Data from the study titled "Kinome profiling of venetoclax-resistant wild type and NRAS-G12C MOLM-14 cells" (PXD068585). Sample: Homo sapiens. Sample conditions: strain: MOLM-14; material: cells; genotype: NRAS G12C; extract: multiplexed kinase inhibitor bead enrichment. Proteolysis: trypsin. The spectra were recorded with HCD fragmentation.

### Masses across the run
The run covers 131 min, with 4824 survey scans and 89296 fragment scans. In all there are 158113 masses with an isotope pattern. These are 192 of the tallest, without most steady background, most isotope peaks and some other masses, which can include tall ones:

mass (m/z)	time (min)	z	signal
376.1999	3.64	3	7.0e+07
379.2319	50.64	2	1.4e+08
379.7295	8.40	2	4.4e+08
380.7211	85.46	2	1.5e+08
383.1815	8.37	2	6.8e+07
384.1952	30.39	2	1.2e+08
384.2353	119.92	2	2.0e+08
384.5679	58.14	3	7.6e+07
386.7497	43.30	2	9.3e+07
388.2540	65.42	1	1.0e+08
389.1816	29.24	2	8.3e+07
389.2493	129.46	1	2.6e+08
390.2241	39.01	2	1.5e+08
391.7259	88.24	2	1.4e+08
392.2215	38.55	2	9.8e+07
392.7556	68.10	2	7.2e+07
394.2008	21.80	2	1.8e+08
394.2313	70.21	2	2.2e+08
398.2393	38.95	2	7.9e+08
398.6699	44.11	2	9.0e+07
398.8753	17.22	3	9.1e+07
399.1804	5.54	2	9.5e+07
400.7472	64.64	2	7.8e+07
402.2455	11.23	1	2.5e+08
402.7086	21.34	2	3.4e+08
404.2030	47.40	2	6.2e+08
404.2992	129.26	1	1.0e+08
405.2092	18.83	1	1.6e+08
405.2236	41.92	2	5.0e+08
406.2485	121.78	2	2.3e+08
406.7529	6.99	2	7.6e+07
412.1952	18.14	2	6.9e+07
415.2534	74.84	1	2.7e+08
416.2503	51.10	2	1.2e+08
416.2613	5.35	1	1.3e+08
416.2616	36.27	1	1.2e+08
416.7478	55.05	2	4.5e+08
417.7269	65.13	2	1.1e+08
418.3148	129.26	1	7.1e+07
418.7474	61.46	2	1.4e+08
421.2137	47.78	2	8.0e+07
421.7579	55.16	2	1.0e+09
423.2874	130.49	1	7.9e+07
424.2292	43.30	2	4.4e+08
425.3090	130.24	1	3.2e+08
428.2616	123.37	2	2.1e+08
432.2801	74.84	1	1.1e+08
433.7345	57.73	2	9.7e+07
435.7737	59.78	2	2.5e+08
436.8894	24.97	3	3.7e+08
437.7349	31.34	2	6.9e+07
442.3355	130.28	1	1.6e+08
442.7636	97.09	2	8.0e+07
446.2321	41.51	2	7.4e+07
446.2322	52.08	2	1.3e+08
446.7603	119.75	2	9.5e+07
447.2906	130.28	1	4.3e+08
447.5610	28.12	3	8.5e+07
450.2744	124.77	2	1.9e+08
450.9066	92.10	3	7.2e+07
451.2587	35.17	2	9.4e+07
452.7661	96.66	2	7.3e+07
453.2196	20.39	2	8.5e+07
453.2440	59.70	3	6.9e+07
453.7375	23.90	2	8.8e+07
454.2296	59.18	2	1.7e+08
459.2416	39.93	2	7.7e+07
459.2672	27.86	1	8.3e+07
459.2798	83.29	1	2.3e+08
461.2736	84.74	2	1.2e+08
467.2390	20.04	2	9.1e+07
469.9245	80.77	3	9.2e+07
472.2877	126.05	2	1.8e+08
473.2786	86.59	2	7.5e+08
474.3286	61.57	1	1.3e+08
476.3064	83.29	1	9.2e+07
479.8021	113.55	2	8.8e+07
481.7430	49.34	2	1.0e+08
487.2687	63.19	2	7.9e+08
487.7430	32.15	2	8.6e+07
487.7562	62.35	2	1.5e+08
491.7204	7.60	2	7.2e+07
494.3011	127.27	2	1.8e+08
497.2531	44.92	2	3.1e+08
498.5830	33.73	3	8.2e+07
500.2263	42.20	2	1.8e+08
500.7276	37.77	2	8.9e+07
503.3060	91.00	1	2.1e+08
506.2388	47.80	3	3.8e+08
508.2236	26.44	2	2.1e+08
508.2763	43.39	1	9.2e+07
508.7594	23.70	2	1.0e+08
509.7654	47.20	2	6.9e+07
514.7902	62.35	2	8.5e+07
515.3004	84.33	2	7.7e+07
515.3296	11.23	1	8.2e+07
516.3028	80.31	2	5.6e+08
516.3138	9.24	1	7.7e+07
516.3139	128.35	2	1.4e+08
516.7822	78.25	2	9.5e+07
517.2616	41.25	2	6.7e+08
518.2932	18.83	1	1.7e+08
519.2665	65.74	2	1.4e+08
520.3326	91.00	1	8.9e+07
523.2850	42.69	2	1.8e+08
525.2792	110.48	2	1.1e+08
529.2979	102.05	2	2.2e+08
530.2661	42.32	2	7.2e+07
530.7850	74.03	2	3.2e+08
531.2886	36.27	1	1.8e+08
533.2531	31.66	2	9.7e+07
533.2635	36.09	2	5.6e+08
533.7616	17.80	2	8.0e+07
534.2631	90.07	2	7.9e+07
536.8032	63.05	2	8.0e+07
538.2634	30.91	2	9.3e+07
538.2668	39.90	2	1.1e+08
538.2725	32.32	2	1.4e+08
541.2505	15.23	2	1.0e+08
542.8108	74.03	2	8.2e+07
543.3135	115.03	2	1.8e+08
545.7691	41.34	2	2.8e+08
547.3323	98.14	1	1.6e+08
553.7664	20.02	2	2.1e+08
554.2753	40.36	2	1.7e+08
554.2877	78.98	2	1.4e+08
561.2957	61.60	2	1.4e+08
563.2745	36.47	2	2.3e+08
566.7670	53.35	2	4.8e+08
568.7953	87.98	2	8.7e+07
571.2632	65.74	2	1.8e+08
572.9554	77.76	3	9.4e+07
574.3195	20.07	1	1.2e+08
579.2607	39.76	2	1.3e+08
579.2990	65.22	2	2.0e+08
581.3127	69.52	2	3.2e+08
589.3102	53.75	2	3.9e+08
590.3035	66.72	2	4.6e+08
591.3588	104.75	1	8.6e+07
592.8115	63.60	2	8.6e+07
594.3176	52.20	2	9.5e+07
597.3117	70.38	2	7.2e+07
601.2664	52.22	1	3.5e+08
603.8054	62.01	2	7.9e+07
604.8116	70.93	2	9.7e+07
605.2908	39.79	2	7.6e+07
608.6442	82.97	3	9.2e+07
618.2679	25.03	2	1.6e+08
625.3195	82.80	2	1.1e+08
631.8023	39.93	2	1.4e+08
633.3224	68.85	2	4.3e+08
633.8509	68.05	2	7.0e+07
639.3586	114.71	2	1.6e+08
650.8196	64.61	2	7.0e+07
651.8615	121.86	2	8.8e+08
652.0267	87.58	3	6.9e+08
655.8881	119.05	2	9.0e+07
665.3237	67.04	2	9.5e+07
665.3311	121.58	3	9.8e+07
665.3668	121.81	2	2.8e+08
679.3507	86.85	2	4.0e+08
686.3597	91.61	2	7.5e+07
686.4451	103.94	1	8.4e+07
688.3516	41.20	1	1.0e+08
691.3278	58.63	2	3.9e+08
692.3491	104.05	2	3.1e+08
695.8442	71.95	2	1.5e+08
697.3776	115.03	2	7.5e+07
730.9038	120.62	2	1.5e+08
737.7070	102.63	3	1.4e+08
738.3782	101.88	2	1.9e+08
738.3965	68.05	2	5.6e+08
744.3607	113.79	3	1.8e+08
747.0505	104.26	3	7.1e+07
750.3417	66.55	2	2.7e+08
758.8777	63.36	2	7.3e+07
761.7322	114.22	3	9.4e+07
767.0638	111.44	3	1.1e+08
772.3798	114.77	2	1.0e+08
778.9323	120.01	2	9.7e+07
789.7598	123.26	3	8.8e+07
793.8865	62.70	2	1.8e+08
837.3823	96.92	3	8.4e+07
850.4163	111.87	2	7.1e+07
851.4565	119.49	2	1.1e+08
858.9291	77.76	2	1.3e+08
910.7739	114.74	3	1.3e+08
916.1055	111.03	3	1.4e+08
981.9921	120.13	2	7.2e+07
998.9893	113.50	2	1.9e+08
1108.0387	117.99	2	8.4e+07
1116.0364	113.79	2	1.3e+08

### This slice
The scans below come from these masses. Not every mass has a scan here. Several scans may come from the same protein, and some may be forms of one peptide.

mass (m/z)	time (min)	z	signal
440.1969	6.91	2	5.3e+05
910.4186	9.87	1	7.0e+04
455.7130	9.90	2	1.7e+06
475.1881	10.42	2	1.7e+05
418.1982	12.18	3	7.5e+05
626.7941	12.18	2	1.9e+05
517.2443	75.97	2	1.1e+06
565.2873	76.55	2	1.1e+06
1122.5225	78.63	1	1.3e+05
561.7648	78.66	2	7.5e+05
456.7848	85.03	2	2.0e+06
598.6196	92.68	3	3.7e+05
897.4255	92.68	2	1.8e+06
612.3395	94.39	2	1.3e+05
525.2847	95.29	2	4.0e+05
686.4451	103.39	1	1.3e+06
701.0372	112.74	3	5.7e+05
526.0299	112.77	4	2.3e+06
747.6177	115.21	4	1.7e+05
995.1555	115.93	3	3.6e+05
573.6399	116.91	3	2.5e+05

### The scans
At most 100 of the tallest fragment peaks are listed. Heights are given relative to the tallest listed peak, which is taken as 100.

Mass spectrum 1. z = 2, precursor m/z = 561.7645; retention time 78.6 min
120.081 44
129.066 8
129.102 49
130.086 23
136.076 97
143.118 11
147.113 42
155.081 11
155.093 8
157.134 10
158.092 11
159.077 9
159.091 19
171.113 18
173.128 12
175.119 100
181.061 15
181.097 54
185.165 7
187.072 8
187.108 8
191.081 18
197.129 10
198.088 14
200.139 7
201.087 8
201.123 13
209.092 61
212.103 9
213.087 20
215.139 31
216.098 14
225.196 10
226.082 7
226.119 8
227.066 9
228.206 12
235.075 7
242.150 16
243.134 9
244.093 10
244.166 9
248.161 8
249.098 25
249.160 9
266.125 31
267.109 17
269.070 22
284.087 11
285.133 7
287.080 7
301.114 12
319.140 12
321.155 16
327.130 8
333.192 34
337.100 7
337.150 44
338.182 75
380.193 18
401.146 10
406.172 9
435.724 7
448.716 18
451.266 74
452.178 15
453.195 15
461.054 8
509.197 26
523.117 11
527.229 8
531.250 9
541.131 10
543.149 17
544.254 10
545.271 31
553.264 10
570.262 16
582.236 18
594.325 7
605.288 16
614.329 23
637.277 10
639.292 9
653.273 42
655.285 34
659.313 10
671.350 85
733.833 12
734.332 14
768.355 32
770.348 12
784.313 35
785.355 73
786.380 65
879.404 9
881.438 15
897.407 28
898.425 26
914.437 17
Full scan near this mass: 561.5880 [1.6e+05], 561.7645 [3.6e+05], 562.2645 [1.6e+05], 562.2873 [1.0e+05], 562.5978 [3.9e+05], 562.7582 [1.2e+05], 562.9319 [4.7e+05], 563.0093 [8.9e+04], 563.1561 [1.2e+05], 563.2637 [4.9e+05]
ID: (pyro)-QPQDGYLYR, probability 99%
Source protein: Insulin-like growth factor 1 receptor (IGF1R, P08069)
Fragment matches:
175.119  y1
338.182  y2
451.266  y3
614.329  y4
671.350  y5
786.380  y6
914.437  y7
209.092  b2
337.150  b3
452.178  b4
509.197  b5
158.092  y1-NH3
321.155  y2-NH3
897.407  y7-NH3
448.716  y7-H2O++
191.081  b2-H2O
319.140  b3-H2O
181.097  a2
216.098  int QD-CO
226.119  int PQ
244.093  int QD
301.114  int QDG
136.076  imm(Y)
Another precursor seems to contribute: EHIMQM(ox)LQNPDWK, 3+, precursor 562.60. Ions: y1 147.113, b2 267.109, y2 333.192, b3 380.193, y4 545.271, b5 639.292, y5 659.313

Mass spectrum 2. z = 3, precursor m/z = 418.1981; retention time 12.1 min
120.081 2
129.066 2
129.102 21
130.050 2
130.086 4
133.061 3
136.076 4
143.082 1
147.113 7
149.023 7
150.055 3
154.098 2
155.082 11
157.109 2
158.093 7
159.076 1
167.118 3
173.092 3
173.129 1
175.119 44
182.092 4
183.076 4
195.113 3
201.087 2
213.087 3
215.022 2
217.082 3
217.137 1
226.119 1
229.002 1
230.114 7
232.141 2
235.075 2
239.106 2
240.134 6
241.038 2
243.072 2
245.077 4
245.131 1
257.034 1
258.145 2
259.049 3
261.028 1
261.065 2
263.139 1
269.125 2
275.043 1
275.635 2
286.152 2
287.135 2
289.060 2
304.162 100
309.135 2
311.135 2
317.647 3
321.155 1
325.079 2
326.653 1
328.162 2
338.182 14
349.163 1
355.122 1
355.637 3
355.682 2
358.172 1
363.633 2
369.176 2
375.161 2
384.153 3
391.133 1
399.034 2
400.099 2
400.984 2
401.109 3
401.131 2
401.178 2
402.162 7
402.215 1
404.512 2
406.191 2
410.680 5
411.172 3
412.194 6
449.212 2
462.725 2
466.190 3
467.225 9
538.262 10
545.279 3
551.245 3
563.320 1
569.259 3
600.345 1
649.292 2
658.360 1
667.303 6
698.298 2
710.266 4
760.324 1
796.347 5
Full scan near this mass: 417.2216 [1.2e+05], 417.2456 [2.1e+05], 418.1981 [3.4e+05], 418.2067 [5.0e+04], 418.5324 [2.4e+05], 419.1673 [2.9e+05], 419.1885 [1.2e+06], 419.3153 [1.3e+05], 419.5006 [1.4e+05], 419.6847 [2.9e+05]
ID: QAEKEEAEYR, probability 99%
Source protein: Insulin-like growth factor 1 receptor (IGF1R, P08069)
Fragment matches:
175.119  y1
338.182  y2
467.225  y3
538.262  y4
667.303  y5
796.347  y6
462.725  y7++
157.109  y1-H2O
158.093  y1-NH3
321.155  y2-NH3
449.212  y3-H2O
649.292  y5-H2O
182.092  b2-H2O
183.076  b2-NH3
311.135  b3-H2O
569.259  b5-NH3
698.298  b6-NH3
349.163  b6-H2O++
412.194  parent-H2O+++
136.076  imm(Y)

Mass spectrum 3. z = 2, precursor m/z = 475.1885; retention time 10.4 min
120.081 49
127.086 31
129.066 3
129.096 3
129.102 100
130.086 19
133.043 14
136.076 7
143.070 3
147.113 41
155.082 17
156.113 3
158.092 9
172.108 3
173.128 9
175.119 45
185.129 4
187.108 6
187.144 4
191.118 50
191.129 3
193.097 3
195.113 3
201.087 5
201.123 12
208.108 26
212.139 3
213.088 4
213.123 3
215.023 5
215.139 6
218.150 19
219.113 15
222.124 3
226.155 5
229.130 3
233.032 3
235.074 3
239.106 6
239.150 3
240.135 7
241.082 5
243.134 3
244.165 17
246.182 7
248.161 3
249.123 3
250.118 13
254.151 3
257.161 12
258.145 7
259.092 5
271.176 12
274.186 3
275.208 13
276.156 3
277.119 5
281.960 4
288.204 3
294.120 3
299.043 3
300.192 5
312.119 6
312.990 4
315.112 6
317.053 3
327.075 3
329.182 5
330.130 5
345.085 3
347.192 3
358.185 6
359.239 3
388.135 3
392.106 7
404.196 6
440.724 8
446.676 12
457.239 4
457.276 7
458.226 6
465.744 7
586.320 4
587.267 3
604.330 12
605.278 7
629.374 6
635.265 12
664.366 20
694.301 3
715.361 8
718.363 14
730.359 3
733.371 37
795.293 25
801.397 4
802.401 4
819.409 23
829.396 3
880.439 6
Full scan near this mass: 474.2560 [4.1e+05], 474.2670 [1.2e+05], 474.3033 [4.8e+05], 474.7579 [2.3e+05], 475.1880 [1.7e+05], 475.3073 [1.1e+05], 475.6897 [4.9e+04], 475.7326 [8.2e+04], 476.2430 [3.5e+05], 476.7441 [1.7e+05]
ID: GPC(cam)C(cam)AC(cam)PK, probability 99%
Source protein: Insulin-like growth factor 1 receptor (IGF1R, P08069)
Fragment matches:
147.113  y1
244.165  y2
404.196  y3
635.265  y5
795.293  y6
446.676  y7++
155.082  b2
315.112  b3
129.102  y1-H2O
130.086  y1-NH3
226.155  y2-H2O
127.086  a2
133.043  imm(C(cam))
Another precursor seems to contribute: KTLEEEAK, 2+, precursor 474.26. Ions: y2 218.150, y3 347.192, y5 605.278, y6 718.363, b6 730.359, b7 801.397, y7 819.409

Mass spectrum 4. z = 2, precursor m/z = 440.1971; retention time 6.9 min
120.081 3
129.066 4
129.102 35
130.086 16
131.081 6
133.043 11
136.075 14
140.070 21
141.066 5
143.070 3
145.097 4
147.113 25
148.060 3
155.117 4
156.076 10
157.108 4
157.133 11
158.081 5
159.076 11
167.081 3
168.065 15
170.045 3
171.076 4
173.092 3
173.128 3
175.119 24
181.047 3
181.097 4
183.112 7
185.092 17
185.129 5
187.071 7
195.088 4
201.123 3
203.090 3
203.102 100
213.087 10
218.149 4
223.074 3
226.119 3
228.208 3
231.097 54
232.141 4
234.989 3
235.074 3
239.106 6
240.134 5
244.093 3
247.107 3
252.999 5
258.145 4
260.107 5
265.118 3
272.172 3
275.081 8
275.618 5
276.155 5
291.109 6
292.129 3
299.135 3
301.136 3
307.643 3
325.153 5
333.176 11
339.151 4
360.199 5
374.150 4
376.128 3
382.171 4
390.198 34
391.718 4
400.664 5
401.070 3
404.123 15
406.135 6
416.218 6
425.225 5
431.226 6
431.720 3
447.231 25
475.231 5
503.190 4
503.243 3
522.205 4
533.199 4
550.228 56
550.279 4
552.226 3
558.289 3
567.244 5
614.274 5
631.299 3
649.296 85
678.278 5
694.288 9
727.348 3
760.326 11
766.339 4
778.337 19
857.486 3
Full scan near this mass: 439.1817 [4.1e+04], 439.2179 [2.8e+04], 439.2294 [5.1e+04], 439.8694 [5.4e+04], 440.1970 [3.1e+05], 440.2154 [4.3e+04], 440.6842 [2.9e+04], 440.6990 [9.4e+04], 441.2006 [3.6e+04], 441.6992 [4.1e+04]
ID: TEVC(cam)GGEK, probability 99%
Source protein: Insulin-like growth factor 1 receptor (IGF1R, P08069)
Fragment matches:
147.113  y1
276.155  y2
333.176  y3
390.198  y4
550.228  y5
275.618  y5++
649.296  y6
325.153  y6++
778.337  y7
231.097  b2
129.102  y1-H2O
130.086  y1-NH3
258.145  y2-H2O
533.199  y5-NH3
760.326  y7-H2O
213.087  b2-H2O
203.102  a2
159.076  int GE-CO
187.071  int GE
244.093  int GGE
260.107  int VC(cam)
275.081  int C(cam)GG
374.150  int VC(cam)GG
404.123  int C(cam)GGE
133.043  imm(C(cam))

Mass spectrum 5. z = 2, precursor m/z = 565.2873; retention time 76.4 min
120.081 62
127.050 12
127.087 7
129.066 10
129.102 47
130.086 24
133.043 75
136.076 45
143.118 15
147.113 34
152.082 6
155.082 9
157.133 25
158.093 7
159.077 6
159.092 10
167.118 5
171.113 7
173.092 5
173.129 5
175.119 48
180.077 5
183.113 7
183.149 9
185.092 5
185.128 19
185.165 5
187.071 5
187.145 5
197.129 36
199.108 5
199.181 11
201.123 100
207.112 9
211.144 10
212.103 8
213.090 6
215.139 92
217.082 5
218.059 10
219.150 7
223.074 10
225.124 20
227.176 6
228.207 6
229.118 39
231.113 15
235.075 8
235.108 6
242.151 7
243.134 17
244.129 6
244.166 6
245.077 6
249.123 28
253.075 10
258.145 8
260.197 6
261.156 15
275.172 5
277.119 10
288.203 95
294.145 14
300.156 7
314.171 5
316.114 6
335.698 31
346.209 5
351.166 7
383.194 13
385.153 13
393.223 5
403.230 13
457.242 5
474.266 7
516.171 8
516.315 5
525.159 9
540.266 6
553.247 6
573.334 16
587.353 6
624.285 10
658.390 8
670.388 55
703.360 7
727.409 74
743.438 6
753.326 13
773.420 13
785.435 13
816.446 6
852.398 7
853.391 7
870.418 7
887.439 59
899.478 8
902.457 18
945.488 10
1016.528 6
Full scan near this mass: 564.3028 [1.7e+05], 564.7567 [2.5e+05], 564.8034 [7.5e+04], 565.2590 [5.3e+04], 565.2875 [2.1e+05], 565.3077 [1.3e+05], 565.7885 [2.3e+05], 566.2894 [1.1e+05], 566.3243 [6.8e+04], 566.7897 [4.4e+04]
ID: EIC(cam)GPGIDIR, probability 99%
Source protein: Insulin-like growth factor 1 receptor (IGF1R, P08069)
Fragment matches:
175.119  y1
288.203  y2
403.230  y3
516.315  y4
573.334  y5
670.388  y6
335.698  y6++
727.409  y7
887.439  y8
243.134  b2
158.093  y1-NH3
870.418  y8-NH3
225.124  b2-H2O
385.153  b3-H2O
215.139  a2
212.103  int GPG
383.194  int PGID
133.043  imm(C(cam))

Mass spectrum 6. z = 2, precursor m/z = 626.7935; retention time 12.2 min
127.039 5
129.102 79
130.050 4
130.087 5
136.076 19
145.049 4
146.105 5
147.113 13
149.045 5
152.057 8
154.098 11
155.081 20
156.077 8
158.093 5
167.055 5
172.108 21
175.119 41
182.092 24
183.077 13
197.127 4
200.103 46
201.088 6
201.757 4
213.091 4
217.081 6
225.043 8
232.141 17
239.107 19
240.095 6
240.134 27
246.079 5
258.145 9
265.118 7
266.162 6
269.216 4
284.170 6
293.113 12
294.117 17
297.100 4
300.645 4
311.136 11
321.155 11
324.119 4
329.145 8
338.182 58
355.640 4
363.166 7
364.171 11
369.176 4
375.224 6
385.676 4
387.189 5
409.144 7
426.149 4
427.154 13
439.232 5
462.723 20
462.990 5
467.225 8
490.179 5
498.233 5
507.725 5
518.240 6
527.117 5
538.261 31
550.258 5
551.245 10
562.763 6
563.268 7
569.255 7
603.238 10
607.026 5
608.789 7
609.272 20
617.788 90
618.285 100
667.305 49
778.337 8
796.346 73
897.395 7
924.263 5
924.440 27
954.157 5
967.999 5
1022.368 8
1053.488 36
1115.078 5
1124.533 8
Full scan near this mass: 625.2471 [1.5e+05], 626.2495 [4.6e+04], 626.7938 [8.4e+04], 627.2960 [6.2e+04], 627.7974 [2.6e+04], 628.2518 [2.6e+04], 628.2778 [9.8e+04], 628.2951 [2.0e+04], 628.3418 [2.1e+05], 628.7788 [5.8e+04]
Same neutral mass as scan 2, at another charge and at about the same time. Recurring here: scan 2's y1, y2, y3, y4, y5, y6 and y7++.
ID: QAEKEEAEYR, probability 99%
Source protein: Insulin-like growth factor 1 receptor (IGF1R, P08069)
Fragment matches:
175.119  y1
338.182  y2
467.225  y3
538.261  y4
667.305  y5
796.346  y6
924.440  y7
462.723  y7++
1053.488  y8
562.763  y9++
200.103  b2
329.145  b3
158.093  y1-NH3
321.155  y2-NH3
778.337  y6-H2O
518.240  y8-H2O++
182.092  b2-H2O
183.077  b2-NH3
311.136  b3-H2O
439.232  b4-H2O
569.255  b5-NH3
897.395  b8-H2O
172.108  a2
617.788  parent-H2O++
618.285  parent-NH3++
201.088  int AE
240.134  int EK-H2O
258.145  int EK
265.118  int EY-CO
293.113  int EY
369.176  int EKE-H2O
387.189  int EKE
136.076  imm(Y)
563.268  y9++ 13C

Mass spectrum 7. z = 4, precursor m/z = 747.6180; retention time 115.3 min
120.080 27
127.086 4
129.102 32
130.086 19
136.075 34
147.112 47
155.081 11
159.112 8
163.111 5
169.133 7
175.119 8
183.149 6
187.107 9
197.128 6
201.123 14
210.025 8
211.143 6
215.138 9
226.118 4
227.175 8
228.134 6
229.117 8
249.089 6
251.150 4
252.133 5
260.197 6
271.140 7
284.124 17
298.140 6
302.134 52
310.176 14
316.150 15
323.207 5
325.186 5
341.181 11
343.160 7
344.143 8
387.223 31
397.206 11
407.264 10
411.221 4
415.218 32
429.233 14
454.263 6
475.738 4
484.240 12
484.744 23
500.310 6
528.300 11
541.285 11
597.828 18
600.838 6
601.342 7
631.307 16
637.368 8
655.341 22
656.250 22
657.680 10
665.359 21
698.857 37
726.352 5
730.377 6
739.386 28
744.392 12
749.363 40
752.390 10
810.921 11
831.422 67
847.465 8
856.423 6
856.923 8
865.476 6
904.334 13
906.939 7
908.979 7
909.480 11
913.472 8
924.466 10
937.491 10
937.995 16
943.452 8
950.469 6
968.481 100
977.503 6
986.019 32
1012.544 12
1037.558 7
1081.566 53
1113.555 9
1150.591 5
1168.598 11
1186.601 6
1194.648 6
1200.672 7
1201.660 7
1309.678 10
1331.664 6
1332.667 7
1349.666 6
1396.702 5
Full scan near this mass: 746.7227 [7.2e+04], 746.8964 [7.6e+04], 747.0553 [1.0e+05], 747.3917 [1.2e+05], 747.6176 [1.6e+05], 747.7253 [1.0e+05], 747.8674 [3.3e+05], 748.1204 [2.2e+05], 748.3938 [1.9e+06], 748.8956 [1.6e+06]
ID: TM(ox)PAEGADDIPGPVTW(kyn)EPRPENSIFLK, probability 40%
Source protein: Insulin-like growth factor 1 receptor (IGF1R, P08069), if the peptide is right
Fragment matches:
147.112  y1
260.197  y2
407.264  y3
1200.672  y10
600.838  y10++
665.359  y11++
810.921  y13++
908.979  y15++
937.491  y16++
986.019  y17++
657.680  y17+++
249.089  b2
904.334  b9
129.102  y1-H2O
130.086  y1-NH3
977.503  y17-NH3++
120.080  imm(F)
601.342  y10++ 13C
909.480  y15++ 13C
937.995  y16++ 13C

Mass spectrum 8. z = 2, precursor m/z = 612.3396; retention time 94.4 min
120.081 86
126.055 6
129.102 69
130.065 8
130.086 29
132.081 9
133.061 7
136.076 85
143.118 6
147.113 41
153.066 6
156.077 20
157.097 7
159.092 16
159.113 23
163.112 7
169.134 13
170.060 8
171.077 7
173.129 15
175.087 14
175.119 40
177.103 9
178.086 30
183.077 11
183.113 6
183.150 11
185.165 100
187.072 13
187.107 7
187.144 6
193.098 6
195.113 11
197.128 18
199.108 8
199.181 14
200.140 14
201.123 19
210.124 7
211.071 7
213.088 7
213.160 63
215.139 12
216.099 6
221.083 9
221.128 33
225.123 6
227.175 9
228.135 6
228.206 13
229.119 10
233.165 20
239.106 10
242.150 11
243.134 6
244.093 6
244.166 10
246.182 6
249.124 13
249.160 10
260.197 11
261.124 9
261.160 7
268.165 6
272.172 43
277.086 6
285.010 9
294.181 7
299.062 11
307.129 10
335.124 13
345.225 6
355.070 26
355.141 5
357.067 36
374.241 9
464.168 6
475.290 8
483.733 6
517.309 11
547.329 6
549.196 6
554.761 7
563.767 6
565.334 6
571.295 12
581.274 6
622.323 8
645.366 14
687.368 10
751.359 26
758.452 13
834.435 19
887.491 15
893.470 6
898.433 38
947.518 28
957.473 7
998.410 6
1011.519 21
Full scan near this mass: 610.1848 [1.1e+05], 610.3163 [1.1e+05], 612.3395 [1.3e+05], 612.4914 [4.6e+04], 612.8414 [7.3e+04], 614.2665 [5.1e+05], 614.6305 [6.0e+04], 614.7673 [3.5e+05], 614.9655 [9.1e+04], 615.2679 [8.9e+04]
ID: LVIFEM(ox)TNLK, probability 99%
Source protein: Insulin-like growth factor 1 receptor (IGF1R, P08069)
Fragment matches:
147.113  y1
260.197  y2
374.241  y3
475.290  y4
622.323  y5
751.359  y6
898.433  y7
1011.519  y8
213.160  b2
129.102  y1-H2O
130.086  y1-NH3
687.368  y6-CH4SO
834.435  y7-CH4SO
947.518  y8-CH4SO
185.165  a2
120.081  imm(F)

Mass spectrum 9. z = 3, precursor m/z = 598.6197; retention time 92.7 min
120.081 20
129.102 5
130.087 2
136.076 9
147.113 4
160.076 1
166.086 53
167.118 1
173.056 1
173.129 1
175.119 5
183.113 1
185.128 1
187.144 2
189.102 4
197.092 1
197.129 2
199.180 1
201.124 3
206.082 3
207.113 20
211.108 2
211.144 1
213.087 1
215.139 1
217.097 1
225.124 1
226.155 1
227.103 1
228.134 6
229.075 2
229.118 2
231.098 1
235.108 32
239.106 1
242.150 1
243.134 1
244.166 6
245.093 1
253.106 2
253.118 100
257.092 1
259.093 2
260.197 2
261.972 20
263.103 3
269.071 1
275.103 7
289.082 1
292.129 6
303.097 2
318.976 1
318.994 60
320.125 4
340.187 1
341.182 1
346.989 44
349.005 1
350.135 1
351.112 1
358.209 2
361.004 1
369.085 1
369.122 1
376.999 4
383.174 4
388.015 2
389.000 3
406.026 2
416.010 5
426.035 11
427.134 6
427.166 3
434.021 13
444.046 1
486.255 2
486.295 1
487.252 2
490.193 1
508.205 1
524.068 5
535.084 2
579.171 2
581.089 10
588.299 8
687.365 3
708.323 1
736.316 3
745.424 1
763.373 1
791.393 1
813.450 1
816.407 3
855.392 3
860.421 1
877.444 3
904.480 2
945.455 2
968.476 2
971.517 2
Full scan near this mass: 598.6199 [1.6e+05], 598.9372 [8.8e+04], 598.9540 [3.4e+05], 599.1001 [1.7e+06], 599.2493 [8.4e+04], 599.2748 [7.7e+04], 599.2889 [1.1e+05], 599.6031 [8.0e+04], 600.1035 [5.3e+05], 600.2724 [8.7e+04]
ID: YADGTIDIEEVTENPK, probability 99%
Source protein: Insulin-like growth factor 1 receptor (IGF1R, P08069)
Fragment matches:
147.113  y1
244.166  y2
358.209  y3
487.252  y4
588.299  y5
687.365  y6
816.407  y7
945.455  y8
235.108  b2
350.135  b3
508.205  b5
736.316  b7
129.102  y1-H2O
130.087  y1-NH3
226.155  y2-H2O
341.182  y3-NH3
217.097  b2-H2O
490.193  b5-H2O
207.113  a2
708.323  a7
136.076  imm(Y)

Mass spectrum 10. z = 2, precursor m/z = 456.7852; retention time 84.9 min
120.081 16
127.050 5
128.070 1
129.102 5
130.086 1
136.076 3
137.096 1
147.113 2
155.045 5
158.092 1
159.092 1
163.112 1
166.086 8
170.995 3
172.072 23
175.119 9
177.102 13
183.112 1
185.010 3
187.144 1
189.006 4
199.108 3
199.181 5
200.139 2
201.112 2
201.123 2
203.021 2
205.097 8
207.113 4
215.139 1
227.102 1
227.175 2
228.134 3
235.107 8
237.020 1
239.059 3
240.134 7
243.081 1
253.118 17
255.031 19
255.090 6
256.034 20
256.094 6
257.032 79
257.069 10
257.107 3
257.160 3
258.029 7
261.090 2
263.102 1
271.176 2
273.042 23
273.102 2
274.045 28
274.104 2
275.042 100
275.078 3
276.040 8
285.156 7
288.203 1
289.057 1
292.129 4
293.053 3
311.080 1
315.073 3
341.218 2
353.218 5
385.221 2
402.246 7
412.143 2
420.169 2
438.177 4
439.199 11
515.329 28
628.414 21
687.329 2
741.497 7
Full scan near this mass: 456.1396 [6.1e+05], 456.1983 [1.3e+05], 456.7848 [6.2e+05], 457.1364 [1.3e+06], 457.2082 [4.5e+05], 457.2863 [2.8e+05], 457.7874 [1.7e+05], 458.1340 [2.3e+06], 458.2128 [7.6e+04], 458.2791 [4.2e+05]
ID: GNLLINIR, probability 99%
Source protein: Insulin-like growth factor 1 receptor (IGF1R, P08069)
Fragment matches:
175.119  y1
288.203  y2
402.246  y3
515.329  y4
628.414  y5
741.497  y6
172.072  b2
285.156  b3
158.092  y1-NH3
271.176  y2-NH3
385.221  y3-NH3
155.045  b2-NH3
257.160  a3

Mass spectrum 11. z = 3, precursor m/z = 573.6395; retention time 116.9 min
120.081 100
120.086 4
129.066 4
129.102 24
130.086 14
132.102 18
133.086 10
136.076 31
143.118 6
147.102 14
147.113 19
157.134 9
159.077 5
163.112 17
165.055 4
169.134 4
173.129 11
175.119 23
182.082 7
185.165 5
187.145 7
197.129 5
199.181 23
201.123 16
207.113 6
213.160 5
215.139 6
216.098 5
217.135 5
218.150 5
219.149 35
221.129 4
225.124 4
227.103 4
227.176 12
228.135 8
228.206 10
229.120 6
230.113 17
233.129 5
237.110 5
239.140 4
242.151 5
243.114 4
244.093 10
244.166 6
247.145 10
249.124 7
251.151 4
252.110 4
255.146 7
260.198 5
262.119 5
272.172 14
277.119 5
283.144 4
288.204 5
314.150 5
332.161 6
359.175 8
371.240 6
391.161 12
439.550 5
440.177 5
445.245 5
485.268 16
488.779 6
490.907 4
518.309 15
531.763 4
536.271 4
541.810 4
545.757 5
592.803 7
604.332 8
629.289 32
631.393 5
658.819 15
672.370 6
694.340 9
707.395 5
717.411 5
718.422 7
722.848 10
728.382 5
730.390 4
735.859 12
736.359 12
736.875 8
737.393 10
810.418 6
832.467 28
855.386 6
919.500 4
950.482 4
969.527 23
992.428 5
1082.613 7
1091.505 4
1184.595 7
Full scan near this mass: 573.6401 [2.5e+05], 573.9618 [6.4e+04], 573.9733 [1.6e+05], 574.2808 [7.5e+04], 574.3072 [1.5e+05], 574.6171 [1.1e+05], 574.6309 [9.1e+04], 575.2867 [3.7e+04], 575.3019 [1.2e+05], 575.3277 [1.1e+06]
ID: VFENFLHNSIFVPR, probability 99%
Source protein: Insulin-like growth factor 1 receptor (IGF1R, P08069)
Fragment matches:
175.119  y1
272.172  y2
371.240  y3
518.309  y4
631.393  y5
718.422  y6
832.467  y7
969.527  y8
485.268  y8++
1082.613  y9
541.810  y9++
672.370  y11++
810.418  y13++
247.145  b2
255.146  y2-NH3
728.382  y12-NH3++
219.149  a2
391.161  int FEN
120.081  imm(F)

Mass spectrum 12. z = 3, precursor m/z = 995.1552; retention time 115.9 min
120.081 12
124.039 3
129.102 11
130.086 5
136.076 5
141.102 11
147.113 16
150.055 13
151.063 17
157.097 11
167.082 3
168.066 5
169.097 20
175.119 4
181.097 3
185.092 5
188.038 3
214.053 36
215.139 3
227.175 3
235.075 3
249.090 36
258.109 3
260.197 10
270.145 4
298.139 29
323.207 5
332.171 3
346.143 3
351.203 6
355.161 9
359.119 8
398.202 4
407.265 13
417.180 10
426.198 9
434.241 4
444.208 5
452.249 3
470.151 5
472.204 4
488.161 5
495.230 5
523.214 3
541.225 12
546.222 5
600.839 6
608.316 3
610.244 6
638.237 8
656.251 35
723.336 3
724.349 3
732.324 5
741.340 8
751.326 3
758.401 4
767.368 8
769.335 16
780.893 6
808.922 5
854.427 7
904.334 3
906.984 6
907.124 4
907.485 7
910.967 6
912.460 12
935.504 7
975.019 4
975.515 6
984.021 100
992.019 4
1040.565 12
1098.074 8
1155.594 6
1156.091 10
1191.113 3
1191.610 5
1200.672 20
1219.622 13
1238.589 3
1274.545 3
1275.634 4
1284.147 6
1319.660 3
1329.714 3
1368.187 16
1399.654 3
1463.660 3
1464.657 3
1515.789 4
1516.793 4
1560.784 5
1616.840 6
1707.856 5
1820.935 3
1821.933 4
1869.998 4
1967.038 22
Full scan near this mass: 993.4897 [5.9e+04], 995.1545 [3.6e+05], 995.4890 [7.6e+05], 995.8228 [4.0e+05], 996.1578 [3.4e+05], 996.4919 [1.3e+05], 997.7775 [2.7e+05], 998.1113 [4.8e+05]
ID: TM(ox)PAEGADDIPGPVTWEPRPENSIFLK, probability 99%
Source protein: Insulin-like growth factor 1 receptor (IGF1R, P08069)
Fragment matches:
147.113  y1
260.197  y2
407.265  y3
1200.672  y10
600.839  y10++
1329.714  y11
1515.789  y12
758.401  y12++
1616.840  y13
808.922  y13++
906.984  y15++
1869.998  y16
935.504  y16++
1967.038  y17
984.021  y17++
1040.565  y18++
1098.074  y19++
1155.594  y20++
1191.113  y21++
1219.622  y22++
1284.147  y23++
1319.660  y24++
1368.187  y25++
912.460  y25+++
249.090  b2
346.143  b3
417.180  b4
546.222  b5
904.334  b9
129.102  y1-H2O
130.086  y1-NH3
975.019  y17-H2O++
975.515  y17-NH3++
1275.634  y23-NH3++
185.092  b2-CH4SO
141.102  int PA-CO
169.097  int PA
258.109  int AEG
298.139  int PAE
351.203  int PGPV
355.161  int PAEG
359.119  int GADD
426.198  int PAEGA
444.208  int ENSI
452.249  int PGPVT
541.225  int PAEGAD
120.081  imm(F)
907.485  y15++ 13C
1156.091  y20++ 13C
1191.610  y21++ 13C
1516.793  y12 13C

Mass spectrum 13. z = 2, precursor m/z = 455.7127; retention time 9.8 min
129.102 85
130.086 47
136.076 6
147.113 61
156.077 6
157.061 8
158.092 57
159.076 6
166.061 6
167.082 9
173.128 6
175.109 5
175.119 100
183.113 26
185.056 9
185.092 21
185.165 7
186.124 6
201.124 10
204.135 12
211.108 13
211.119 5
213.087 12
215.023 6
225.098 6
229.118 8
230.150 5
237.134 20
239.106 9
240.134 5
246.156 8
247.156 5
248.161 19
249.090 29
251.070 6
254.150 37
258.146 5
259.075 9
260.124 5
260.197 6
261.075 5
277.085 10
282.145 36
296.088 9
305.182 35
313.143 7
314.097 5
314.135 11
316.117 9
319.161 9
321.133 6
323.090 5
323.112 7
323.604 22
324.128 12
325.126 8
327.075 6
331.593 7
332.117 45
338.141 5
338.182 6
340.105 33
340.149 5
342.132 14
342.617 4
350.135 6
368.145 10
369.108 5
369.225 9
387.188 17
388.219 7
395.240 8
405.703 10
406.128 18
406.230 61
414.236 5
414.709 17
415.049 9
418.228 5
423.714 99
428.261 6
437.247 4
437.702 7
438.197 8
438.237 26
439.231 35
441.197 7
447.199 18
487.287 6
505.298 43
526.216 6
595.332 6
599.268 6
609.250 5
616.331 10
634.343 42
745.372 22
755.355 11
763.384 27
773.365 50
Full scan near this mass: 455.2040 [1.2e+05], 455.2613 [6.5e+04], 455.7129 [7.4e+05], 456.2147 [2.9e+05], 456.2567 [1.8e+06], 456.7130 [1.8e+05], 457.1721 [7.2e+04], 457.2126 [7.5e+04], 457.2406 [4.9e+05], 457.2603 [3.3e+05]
ID: M(ox)EEVTGTK, probability 99%
Source protein: Insulin-like growth factor 1 receptor (IGF1R, P08069)
Fragment matches:
147.113  y1
248.161  y2
305.182  y3
406.230  y4
505.298  y5
634.343  y6
763.384  y7
277.085  b2
406.128  b3
129.102  y1-H2O
130.086  y1-NH3
230.150  y2-H2O
388.219  y4-H2O
487.287  y5-H2O
616.331  y6-H2O
745.372  y7-H2O
213.087  b2-CH4SO
259.075  b2-H2O
342.132  b3-CH4SO
441.197  b4-CH4SO
599.268  b6-CH4SO
249.090  a2
423.714  parent-CH4SO++
447.199  parent-NH3++
240.134  int VTG-H2O
258.146  int VTG
260.124  int TGT
387.188  int EVTG

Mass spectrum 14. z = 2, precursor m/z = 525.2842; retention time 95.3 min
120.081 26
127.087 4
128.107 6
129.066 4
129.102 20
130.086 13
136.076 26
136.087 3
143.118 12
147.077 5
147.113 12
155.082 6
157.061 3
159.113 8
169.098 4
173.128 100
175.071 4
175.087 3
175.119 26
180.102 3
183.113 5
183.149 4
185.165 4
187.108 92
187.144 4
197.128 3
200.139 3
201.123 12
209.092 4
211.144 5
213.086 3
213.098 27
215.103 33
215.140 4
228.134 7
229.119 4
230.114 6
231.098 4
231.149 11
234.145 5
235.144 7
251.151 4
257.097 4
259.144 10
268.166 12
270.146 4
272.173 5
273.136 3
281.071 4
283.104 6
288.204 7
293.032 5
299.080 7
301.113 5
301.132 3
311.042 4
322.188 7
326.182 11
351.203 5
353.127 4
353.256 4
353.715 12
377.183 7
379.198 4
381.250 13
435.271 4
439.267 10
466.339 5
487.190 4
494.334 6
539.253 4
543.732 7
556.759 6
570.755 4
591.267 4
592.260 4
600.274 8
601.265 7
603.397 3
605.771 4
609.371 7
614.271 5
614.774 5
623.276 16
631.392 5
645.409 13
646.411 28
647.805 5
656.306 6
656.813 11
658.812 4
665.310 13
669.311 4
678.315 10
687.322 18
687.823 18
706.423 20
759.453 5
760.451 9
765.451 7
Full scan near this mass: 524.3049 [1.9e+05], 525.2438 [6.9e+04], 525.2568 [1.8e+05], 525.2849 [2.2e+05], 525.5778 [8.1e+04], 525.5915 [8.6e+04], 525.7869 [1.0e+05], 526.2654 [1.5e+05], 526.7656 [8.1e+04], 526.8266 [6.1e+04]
ID: DVEPGILLHG, probability 99%
Source protein: Insulin-like growth factor 1 receptor (IGF1R, P08069)
Fragment matches:
213.098  y2
326.182  y3
439.267  y4
609.371  y6
706.423  y7
353.715  y7++
215.103  b2
187.108  a2
268.166  int PGI
381.250  int PGIL
494.334  int PGILL
631.392  int PGILLH

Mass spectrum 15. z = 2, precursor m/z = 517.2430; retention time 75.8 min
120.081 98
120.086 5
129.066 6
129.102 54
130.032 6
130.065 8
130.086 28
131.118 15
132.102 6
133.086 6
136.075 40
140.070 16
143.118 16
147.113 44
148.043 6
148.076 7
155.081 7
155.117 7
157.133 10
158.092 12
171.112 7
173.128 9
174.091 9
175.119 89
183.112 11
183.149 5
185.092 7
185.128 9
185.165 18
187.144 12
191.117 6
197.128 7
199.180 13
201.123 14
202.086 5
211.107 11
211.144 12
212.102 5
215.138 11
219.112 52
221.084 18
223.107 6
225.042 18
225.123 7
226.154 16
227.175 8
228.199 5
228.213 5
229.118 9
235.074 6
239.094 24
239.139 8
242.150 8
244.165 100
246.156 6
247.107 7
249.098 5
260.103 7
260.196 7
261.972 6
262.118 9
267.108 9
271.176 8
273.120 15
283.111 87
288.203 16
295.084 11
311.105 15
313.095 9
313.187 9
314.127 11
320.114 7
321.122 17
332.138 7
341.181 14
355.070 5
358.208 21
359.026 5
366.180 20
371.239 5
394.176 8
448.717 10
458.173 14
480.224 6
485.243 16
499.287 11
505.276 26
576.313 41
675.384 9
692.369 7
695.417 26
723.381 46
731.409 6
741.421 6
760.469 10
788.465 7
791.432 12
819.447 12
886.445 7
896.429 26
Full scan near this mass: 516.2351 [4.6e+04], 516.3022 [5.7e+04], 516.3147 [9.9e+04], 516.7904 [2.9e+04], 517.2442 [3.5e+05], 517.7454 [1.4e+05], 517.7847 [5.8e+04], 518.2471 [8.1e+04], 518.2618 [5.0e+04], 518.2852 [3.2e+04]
ID: M(ox)YFAFNPK, probability 99%
Source protein: Insulin-like growth factor 1 receptor (IGF1R, P08069)
Fragment matches:
147.113  y1
244.165  y2
358.208  y3
505.276  y4
576.313  y5
723.381  y6
886.445  y7
311.105  b2
458.173  b3
129.102  y1-H2O
130.086  y1-NH3
226.154  y2-H2O
341.181  y3-NH3
247.107  b2-CH4SO
394.176  b3-CH4SO
283.111  a2
485.243  parent-CH4SO++
366.180  int FAF
480.224  int FAFN
120.081  imm(F)
136.075  imm(Y)

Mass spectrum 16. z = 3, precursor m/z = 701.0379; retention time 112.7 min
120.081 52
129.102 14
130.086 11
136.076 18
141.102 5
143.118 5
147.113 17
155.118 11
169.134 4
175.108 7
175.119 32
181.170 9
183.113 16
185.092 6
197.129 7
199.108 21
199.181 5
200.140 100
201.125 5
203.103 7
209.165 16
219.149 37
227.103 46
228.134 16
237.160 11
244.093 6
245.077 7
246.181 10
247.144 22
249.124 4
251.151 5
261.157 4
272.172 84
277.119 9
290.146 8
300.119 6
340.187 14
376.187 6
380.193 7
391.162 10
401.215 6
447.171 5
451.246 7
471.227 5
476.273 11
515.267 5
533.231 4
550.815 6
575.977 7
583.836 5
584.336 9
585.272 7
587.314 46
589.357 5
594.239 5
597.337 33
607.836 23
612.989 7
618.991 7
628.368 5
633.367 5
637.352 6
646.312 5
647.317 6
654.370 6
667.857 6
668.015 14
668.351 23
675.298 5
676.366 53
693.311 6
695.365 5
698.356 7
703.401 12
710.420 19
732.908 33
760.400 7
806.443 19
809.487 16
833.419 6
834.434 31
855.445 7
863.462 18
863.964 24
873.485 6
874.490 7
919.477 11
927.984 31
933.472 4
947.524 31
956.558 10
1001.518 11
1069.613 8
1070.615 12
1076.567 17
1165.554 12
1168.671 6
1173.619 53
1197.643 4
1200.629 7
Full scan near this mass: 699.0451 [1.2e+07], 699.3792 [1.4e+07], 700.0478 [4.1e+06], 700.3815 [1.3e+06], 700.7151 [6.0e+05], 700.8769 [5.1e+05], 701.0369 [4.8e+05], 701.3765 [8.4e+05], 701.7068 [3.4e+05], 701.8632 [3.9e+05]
Compared with scan 11, this peptide measures about 382.20 Da heavier. Recurring here: scan 11's b2 and y1. Shifted by that mass, divided by the ion's charge: scan 11's y2 to 654.370 (y5 here), y8++ to 676.366 (y11++ here), y9++ to 732.908 (y12++ here), y11++ to 863.462 (y14++ here), y13++ to 1001.518 (y16++ here).
ID: VFENFLHNSIFVPRPER, probability 99%
Source protein: Insulin-like growth factor 1 receptor (IGF1R, P08069)
Fragment matches:
175.119  y1
401.215  y3
654.370  y5
550.815  y9++
607.836  y10++
676.366  y11++
732.908  y12++
806.443  y13++
863.462  y14++
575.977  y14+++
927.984  y15++
618.991  y15+++
1001.518  y16++
668.015  y16+++
247.144  b2
376.187  b3
1197.643  y10-NH3
667.857  y11-NH3++
919.477  y15-NH3++
219.149  a2
695.365  parent-NH3+++
391.162  int FEN
120.081  imm(F)
668.351  y16+++ 13C
863.964  y14++ 13C

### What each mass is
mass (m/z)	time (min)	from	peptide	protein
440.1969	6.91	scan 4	TEVC(cam)GGEK	IGF1R
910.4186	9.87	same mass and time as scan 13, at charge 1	M(ox)EEVTGTK	IGF1R
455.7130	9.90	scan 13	M(ox)EEVTGTK	IGF1R
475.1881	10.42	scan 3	GPC(cam)C(cam)AC(cam)PK	IGF1R
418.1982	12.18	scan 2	QAEKEEAEYR	IGF1R
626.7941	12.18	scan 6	QAEKEEAEYR	IGF1R
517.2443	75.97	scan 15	M(ox)YFAFNPK	IGF1R
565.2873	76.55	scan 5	EIC(cam)GPGIDIR	IGF1R
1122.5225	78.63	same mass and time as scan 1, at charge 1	(pyro)-QPQDGYLYR	IGF1R
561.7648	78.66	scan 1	(pyro)-QPQDGYLYR	IGF1R
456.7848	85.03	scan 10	GNLLINIR	IGF1R
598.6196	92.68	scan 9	YADGTIDIEEVTENPK	IGF1R
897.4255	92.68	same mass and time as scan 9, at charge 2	YADGTIDIEEVTENPK	IGF1R
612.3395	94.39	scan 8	LVIFEM(ox)TNLK	IGF1R
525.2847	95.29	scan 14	DVEPGILLHG	IGF1R
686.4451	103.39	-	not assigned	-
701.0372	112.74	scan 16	VFENFLHNSIFVPRPER	IGF1R
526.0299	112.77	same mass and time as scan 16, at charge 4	VFENFLHNSIFVPRPER	IGF1R
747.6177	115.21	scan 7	TM(ox)PAEGADDIPGPVTW(kyn)EPRPENSIFLK (only a guess)	IGF1R, if the peptide is right
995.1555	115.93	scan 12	TM(ox)PAEGADDIPGPVTWEPRPENSIFLK	IGF1R
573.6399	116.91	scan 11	VFENFLHNSIFVPR	IGF1R

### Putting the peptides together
- Scans 1, 2, 3, 4, 5, 6, 8, 9, 10, 11, 12, 13, 14, 15 and 16: 14 peptides of Insulin-like growth factor 1 receptor (IGF1R, P08069). These scans cover residues 31-40, 117-126, 358-365, 446-453, 462-469, 561-570, 651-659, 673-704, 710-719, 721-737 and 825-851 of its 1367 residues. Scan 7 may belong here too.